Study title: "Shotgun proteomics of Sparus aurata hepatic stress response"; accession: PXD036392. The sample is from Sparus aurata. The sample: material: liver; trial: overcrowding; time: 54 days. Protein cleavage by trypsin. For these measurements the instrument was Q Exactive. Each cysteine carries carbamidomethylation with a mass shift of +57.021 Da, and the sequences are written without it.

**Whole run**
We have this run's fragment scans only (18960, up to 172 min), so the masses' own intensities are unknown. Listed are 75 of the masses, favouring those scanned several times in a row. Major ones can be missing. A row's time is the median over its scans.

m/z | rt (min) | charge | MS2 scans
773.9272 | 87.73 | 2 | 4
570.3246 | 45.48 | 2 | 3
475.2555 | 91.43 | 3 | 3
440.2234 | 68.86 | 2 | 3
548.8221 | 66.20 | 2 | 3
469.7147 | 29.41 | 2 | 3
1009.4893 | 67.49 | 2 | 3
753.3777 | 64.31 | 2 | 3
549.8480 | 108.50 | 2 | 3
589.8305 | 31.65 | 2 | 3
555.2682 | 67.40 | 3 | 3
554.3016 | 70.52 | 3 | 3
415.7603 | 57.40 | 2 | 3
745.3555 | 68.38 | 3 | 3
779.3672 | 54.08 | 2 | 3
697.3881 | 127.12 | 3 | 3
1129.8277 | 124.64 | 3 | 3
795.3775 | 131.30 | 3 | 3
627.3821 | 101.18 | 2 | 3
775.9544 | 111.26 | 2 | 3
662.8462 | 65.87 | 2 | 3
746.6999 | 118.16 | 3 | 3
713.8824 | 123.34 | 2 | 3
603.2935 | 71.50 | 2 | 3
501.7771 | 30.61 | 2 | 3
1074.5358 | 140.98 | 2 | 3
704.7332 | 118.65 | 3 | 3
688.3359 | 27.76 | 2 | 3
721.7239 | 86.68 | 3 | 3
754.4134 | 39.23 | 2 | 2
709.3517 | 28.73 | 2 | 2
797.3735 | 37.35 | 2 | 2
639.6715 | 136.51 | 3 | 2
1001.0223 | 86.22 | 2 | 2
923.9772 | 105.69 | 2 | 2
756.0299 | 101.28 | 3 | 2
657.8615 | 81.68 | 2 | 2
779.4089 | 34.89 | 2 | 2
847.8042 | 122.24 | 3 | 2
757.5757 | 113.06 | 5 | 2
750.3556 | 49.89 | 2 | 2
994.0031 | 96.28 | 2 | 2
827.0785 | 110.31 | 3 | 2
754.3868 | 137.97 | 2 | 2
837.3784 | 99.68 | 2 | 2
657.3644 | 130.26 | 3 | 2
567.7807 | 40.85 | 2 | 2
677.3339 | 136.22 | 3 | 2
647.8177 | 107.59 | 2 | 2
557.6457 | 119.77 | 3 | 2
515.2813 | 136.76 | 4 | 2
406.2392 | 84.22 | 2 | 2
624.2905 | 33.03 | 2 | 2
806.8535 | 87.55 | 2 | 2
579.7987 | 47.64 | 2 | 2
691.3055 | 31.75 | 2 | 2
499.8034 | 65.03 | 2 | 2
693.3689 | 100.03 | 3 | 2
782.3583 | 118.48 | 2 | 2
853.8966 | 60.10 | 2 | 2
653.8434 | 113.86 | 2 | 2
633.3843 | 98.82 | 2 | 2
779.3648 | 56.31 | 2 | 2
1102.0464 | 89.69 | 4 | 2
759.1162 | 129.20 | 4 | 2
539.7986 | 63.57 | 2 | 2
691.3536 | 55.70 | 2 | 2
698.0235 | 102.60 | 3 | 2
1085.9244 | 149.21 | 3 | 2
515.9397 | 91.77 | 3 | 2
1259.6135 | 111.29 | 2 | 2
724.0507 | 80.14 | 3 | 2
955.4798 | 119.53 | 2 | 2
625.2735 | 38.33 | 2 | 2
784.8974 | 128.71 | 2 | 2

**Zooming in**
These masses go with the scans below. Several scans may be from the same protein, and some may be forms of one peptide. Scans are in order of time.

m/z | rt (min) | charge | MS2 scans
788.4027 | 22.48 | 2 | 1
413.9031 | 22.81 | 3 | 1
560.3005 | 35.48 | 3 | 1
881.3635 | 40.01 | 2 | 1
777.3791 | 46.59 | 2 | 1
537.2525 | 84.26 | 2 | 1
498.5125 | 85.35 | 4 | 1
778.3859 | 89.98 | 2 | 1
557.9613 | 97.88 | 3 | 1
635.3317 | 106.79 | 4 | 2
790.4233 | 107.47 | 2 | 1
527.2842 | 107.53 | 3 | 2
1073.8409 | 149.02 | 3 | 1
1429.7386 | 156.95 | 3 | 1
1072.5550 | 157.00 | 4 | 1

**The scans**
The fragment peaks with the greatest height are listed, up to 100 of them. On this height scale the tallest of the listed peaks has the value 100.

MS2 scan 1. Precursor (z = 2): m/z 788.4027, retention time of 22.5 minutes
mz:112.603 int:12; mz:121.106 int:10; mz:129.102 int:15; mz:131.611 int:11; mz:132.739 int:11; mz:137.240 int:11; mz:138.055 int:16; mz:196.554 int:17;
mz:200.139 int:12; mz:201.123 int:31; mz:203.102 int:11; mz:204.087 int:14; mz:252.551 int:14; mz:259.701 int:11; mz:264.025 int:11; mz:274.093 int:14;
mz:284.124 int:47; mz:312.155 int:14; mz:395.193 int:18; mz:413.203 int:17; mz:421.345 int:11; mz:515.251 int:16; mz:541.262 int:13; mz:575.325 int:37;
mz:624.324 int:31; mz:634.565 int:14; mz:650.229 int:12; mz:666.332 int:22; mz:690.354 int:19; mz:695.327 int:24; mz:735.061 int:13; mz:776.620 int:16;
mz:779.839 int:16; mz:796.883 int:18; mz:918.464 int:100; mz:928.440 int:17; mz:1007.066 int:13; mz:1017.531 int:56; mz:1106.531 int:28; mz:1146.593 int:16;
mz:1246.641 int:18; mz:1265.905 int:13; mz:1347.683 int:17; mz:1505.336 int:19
Best hit: EVTTQVEVDSQGRK
Probability correct: 90%
Assignments: y1-H2O 129.102; a2 201.123; b3-H2O 312.155; b4-H2O 413.203; b5-H2O 541.262; y5 575.325; y6 690.354; y8 918.464; y9 1017.531; y11 1246.641; y12 1347.683

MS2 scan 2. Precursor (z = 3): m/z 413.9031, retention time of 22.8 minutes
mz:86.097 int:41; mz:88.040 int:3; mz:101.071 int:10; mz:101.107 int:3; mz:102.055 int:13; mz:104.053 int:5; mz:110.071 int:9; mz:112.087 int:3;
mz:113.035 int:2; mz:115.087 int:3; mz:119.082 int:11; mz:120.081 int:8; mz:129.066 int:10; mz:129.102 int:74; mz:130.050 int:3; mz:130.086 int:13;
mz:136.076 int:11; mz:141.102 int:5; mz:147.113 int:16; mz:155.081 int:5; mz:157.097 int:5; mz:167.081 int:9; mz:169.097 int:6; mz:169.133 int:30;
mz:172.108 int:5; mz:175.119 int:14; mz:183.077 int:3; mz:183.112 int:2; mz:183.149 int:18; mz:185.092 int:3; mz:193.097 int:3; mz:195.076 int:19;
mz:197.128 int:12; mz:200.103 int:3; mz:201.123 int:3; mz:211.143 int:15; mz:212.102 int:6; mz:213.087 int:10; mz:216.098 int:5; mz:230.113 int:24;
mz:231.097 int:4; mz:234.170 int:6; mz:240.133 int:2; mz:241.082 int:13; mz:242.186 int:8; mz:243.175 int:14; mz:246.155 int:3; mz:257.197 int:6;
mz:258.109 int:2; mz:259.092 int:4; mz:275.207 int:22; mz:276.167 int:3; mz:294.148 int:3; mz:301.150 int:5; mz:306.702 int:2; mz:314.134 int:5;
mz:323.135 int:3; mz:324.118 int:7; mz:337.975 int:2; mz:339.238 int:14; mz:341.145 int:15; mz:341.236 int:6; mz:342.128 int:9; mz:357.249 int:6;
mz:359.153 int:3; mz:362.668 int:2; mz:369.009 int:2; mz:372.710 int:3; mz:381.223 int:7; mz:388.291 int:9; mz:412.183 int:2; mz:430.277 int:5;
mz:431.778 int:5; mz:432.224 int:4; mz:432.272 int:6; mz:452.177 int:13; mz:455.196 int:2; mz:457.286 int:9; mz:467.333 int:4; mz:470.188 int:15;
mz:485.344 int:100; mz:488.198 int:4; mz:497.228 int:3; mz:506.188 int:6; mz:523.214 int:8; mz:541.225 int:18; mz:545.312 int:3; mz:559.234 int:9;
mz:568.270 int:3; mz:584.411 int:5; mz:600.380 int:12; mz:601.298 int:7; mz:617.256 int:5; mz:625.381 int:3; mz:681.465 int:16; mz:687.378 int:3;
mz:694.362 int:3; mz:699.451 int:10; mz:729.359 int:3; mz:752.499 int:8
Best hit: EETQAPVPLKK
Probability correct: 99%
Assignments: Imm-L/I 86.097; Imm-Q 101.071; Imm-K 101.107; a1 102.055; y1-H2O 129.102; y1-NH3 130.086; y1 147.113; a2 231.097; b2-H2O 241.082; y4²⁺ 243.175; y2-H2O 257.197; b2 259.092; y2 275.207; int TQA 301.150; int PLK 339.238; int ETQ-H2O 341.145; y6²⁺ 341.236; b3-H2O 342.128; int ETQ 359.153; y3 388.291; y8-NH3²⁺ 432.272; y4-H2O 467.333; b4-H2O 470.188; y4 485.344; b4 488.198; b5-H2O 541.225; b5 559.234; y5 584.411; y6 681.465; y7 752.499

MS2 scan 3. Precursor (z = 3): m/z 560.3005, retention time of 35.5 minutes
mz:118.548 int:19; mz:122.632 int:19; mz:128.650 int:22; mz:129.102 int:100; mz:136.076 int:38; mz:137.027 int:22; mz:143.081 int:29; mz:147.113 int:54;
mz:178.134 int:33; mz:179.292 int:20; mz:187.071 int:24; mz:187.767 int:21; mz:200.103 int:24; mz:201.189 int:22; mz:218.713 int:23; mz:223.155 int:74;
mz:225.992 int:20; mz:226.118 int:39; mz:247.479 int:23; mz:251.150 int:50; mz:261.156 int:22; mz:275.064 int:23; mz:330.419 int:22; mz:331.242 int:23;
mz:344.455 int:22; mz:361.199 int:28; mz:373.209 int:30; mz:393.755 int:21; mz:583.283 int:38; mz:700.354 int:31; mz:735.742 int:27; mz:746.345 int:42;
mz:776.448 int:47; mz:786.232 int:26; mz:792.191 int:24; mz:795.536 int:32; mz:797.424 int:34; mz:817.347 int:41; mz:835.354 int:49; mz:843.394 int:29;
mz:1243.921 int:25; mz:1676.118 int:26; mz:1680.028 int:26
Best hit: unknown

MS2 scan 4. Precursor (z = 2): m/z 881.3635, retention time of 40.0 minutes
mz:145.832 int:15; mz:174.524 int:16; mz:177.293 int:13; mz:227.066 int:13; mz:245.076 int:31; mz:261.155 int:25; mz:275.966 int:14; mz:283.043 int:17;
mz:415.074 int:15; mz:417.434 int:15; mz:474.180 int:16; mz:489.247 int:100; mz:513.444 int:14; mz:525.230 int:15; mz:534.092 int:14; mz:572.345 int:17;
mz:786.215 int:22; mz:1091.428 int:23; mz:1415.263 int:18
Best hit: EDLNAQDQDEDPMNK
Probability correct: 90%
Assignments: b2-H2O 227.066; b2 245.076; y2 261.155; y4 489.247; b5-H2O 525.230; y9 1091.428

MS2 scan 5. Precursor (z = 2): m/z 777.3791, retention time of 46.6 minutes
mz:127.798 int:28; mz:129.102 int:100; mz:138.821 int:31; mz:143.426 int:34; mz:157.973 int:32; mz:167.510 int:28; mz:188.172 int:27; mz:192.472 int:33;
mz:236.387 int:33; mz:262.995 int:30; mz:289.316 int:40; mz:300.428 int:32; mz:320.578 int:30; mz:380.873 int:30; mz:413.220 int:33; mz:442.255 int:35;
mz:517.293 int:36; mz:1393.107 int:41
Best hit: KYMEENELLQEK
Probability correct: 60%
Assignments: y1-H2O 129.102; y4 517.293

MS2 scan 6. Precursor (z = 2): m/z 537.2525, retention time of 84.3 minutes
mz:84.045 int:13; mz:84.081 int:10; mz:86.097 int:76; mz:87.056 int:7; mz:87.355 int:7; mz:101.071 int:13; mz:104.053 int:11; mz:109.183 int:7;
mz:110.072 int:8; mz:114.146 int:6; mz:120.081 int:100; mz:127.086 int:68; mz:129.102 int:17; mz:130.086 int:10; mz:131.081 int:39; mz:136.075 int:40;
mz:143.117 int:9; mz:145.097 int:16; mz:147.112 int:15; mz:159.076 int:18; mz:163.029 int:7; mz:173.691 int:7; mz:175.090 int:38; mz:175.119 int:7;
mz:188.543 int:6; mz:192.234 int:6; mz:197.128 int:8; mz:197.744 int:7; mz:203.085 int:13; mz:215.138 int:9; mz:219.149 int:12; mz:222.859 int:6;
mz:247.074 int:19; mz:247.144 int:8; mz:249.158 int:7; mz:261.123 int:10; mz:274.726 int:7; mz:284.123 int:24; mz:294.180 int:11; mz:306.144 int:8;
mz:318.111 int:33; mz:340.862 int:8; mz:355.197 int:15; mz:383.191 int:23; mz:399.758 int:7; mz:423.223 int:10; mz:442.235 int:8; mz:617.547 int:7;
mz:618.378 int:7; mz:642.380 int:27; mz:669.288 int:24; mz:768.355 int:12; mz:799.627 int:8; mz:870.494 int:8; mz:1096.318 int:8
Best hit: SAFVMDEFK
Probability correct: 99%
Assignments: Imm-E-H2O 84.045; Imm-K-NH3 84.081; Imm-M 104.053; Imm-F 120.081; y1-H2O 129.102; y1-NH3 130.086; a2 131.081; y1 147.112; b2 159.076; y2 294.180; b3 306.144; y3 423.223; y5 669.288; y6 768.355

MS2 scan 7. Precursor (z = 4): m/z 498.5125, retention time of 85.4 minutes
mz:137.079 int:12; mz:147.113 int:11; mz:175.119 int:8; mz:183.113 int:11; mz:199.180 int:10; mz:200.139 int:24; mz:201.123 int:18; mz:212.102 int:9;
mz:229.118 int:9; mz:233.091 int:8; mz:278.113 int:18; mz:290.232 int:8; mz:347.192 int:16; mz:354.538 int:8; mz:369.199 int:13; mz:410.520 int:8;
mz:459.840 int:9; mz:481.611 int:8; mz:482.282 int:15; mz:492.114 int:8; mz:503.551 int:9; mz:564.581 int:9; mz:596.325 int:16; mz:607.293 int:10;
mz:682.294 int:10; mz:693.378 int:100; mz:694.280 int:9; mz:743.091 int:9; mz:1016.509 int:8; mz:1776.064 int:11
Best hit: ILLHMDNAYNIPNLHGR
Probability correct: 90%
Assignments: y1 175.119; a2 199.180; int PN 212.102; int YN 278.113; y6²⁺ 347.192; y3 369.199; y4 482.282; y5 596.325; y6 693.378

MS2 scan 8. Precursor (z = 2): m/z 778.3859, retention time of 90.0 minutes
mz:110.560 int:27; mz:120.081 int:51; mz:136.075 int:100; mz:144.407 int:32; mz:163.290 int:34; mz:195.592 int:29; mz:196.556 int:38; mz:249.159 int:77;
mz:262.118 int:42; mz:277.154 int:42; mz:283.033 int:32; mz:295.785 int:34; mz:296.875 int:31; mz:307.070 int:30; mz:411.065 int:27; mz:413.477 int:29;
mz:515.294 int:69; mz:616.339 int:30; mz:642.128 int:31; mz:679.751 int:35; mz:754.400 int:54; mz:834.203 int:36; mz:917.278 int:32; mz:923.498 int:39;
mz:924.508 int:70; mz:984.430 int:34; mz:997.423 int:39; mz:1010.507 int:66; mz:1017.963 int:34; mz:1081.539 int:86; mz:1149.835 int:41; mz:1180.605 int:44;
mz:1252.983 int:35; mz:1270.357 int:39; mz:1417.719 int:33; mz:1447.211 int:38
Best hit: FNNVANFNSPYLR
Probability correct: 90%
Assignments: Imm-F 120.081; Imm-Y 136.075; b2 262.118; y8 1010.507; y9 1081.539; y10 1180.605

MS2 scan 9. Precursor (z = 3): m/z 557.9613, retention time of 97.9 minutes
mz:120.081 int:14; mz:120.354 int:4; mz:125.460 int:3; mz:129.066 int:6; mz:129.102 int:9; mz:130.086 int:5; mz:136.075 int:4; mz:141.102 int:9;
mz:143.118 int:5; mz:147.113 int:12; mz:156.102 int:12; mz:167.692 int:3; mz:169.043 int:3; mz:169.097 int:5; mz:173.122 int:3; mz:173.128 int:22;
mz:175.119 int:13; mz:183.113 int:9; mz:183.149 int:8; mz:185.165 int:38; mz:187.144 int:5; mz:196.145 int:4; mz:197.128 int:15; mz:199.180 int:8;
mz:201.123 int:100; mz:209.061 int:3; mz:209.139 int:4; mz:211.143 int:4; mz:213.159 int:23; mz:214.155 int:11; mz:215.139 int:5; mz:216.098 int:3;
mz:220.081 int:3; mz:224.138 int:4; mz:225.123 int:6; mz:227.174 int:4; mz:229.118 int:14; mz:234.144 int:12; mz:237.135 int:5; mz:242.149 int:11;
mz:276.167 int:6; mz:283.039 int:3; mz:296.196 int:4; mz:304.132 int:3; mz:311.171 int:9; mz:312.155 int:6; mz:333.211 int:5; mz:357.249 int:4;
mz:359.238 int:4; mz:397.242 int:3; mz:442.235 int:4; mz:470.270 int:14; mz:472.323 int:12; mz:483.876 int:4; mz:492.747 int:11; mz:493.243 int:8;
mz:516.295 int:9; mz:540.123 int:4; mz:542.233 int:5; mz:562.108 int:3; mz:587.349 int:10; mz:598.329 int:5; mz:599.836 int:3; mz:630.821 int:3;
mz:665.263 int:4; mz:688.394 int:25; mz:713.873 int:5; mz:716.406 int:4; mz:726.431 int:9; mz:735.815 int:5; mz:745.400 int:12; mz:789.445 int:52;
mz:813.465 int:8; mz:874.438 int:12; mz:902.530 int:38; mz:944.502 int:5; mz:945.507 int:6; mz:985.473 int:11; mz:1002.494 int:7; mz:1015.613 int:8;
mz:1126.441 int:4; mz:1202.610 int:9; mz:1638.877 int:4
Best hit: DIQLSLQEFQHVSK
Probability correct: 99%
Assignments: Imm-F 120.081; y1-H2O 129.102; y1-NH3 130.086; y1 147.113; a2 201.123; b2 229.118; y2 234.144; y3 333.211; y4 470.270; y8-H2O²⁺ 492.747; y8-NH3²⁺ 493.243; int EFQH 542.233; y5 598.329; y12-NH3²⁺ 713.873; y6 745.400; y7 874.438; y8-NH3 985.473; y8 1002.494; b10 1202.610

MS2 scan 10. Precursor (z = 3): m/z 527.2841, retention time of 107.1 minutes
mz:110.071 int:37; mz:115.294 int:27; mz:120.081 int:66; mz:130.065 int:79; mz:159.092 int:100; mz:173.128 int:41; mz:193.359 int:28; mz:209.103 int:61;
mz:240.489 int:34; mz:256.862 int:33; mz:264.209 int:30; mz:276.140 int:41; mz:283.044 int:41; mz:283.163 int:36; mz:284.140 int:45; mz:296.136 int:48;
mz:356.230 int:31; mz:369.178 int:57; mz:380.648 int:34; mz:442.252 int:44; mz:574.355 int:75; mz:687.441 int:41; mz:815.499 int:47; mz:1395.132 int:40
Best hit: AHSWPWQISLQVK
Probability correct: 90%
Assignments: Imm-H 110.071; Imm-W 159.092; b2 209.103; b3 296.136; y3-H2O 356.230; y5 574.355; y6 687.441; y7 815.499

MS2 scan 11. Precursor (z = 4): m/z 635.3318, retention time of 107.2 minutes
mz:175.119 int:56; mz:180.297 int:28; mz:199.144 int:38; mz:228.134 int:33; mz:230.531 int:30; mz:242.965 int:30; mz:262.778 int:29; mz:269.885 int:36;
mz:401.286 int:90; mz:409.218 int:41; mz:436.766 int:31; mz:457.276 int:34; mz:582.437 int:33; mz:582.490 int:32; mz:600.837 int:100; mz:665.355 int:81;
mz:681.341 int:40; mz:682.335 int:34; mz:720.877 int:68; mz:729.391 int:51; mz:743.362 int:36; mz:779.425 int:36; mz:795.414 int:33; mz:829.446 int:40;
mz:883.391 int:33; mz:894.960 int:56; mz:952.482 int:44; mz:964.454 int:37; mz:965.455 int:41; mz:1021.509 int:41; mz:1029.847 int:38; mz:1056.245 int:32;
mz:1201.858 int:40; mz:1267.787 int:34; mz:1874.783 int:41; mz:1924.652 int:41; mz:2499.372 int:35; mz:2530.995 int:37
Best hit: VVLGEHDMTVQEGTEQIRDILR
Probability correct: 90%
Assignments: y1 175.119; b2 199.144; int VQ 228.134; y3 401.286; y7²⁺ 457.276; y10²⁺ 600.837; y11²⁺ 665.355; y12-NH3²⁺ 720.877; y12²⁺ 729.391; y14²⁺ 829.446; y15²⁺ 894.960; y16²⁺ 952.482; b9-H2O 964.454; b9-H2O+i 965.455

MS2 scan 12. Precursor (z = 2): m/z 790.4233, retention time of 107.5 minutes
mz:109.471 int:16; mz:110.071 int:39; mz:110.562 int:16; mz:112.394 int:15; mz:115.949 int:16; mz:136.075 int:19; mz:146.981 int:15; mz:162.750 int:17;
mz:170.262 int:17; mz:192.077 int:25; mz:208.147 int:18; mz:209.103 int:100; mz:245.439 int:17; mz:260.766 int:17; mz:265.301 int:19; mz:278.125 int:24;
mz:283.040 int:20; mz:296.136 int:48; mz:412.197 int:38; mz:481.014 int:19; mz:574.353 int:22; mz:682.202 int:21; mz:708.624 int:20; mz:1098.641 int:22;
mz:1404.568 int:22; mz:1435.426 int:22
Same neutral mass as scan 10, at another charge and at about the same time. Shared peaks include that scan's b2, b3 and y5.
Best hit: AHSWPWQISLQVK
Probability correct: 90%
Assignments: Imm-H 110.071; b2 209.103; b3-H2O 278.125; b3 296.136; int PWQ 412.197; y5 574.353; y9 1098.641

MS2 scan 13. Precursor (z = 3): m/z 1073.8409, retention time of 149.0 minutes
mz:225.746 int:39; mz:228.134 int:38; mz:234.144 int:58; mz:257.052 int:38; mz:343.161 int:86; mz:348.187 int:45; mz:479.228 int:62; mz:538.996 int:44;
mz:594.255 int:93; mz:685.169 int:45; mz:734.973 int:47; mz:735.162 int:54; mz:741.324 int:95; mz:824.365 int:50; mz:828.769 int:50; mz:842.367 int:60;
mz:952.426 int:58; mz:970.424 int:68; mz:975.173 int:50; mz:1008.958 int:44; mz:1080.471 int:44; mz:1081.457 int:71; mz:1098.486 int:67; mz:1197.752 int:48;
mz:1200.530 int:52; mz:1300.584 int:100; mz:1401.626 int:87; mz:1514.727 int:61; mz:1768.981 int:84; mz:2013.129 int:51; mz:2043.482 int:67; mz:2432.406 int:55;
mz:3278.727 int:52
Best hit: VQDFSLWENTGLSDILTTTQQTFDMNSK
Probability correct: 90%
Assignments: b2 228.134; y2 234.144; b3 343.161; y3 348.187; y4 479.228; y5 594.255; y6 741.324; y7-H2O 824.365; y7 842.367; y8-H2O 952.426; y8 970.424; y9-H2O 1080.471; y9-NH3 1081.457; y9 1098.486; y11 1300.584; y12 1401.626; y13 1514.727

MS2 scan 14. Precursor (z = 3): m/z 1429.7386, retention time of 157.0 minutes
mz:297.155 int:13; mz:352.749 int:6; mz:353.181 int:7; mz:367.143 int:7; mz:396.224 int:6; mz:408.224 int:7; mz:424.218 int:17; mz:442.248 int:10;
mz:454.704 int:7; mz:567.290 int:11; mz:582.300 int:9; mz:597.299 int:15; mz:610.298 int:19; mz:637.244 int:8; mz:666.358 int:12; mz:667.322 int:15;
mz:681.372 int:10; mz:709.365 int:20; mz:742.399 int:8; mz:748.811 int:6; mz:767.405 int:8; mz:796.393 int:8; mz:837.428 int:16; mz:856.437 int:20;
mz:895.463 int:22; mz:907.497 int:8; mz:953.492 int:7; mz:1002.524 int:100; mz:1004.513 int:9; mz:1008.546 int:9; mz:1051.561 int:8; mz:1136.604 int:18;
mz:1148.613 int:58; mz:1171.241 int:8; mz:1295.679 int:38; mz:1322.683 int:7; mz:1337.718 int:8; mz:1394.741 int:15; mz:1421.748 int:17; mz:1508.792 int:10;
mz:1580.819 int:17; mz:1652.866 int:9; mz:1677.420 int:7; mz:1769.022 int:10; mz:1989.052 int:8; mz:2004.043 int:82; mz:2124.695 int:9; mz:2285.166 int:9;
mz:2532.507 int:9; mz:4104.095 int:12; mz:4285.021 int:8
Best hit: GATPQAAAQVLQWVSFADSEIIPPASAWVFPTLGIMQFNK
Probability correct: 90%
Assignments: int PQA 297.155; int PPAS 353.181; y3 408.224; int PPASA 424.218; int PQAAAQ 567.290; b7 597.299; int PPASAW 610.298; y5 667.322; b9 796.393; y7 837.428; b10 895.463; y18²⁺ 1002.524; b11 1008.546; y9 1051.561; b12 1136.604; y10 1148.613; y11 1295.679; b13 1322.683; y12 1394.741; b14 1421.748; b15 1508.792; y13 1580.819; y18 2004.043

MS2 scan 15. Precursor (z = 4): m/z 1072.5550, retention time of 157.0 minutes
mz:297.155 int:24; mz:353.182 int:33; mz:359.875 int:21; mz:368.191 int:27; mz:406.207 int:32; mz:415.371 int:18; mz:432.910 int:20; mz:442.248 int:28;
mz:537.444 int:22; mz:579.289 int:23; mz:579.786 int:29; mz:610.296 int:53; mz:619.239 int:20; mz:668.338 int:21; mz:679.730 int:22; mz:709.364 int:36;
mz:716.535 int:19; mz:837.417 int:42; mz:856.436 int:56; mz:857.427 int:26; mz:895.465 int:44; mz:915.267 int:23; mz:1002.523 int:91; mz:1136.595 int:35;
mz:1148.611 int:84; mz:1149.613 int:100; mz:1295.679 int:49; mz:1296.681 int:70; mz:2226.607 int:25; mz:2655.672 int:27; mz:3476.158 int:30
Same neutral mass as scan 14, at another charge and at about the same time. The peaks in common include that scan's b10, b12, y7, y10, y11 and y18²⁺.
Best hit: GATPQAAAQVLQWVSFADSEIIPPASAWVFPTLGIMQFNK
Probability correct: 60%
Assignments: int PQA 297.155; int PPAS 353.182; int PQAA 368.191; b7-H2O 579.289; int PPASAW 610.296; b8 668.338; y7 837.417; b10 895.465; y18²⁺ 1002.523; b12 1136.595; y10 1148.611; y10+i 1149.613; y11 1295.679; y11+i 1296.681

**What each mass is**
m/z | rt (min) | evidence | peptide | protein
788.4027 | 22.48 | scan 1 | EVTTQVEVDSQGRK | NEMF
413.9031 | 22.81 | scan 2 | EETQAPVPLKK | SERBP1
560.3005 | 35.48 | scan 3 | unknown | -
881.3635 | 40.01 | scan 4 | EDLNAQDQDEDPMNK | EIF3G
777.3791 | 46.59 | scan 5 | KYMEENELLQEK (uncertain) | BCAP31, if the peptide is right
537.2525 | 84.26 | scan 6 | SAFVMDEFK | EEF1G
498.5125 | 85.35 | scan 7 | ILLHMDNAYNIPNLHGR | Xanthine dehydrogenase/oxidase (A0A671YSL1)
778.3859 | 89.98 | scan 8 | FNNVANFNSPYLR | pum2
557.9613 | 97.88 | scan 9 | DIQLSLQEFQHVSK | Xanthine dehydrogenase/oxidase (A0A671YSL1)
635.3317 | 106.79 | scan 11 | VVLGEHDMTVQEGTEQIRDILR | Proproteinase E-like (A0A671WFH4)
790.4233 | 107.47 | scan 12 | AHSWPWQISLQVK | Proproteinase E-like (A0A671WFH4)
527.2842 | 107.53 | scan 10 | AHSWPWQISLQVK | Proproteinase E-like (A0A671WFH4)
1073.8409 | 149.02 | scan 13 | VQDFSLWENTGLSDILTTTQQTFDMNSK | pum2
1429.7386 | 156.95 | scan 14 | GATPQAAAQVLQWVSFADSEIIPPASAWVFPTLGIMQFNK | EEF1G
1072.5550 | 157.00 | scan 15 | GATPQAAAQVLQWVSFADSEIIPPASAWVFPTLGIMQFNK (uncertain) | EEF1G, if the peptide is right

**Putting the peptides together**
- Scans 6 and 14: 2 peptides of Eukaryotic translation elongation factor 1 gamma (EEF1G, A0A671VRJ6). These scans cover residues 86-125 and 286-294 of its 429 residues. Scan 15 may belong here too.
- Scans 7 and 9: 2 peptides of Xanthine dehydrogenase/oxidase (LOC115577014, A0A671YSL1). These scans cover residues 543-556 and 874-890 of its 1330 residues.
- Scans 8 and 13: 2 peptides of Vitellogenin domain-containing protein (pum2, A0A671WBH0). These scans cover residues 1812-1824 and 2598-2625 of its 3270 residues.
- Scans 10, 11 and 12: 2 peptides of Proproteinase E-like (LOC115590847, A0A671WFH4). These scans cover residues 39-51 and 85-106 of its 273 residues.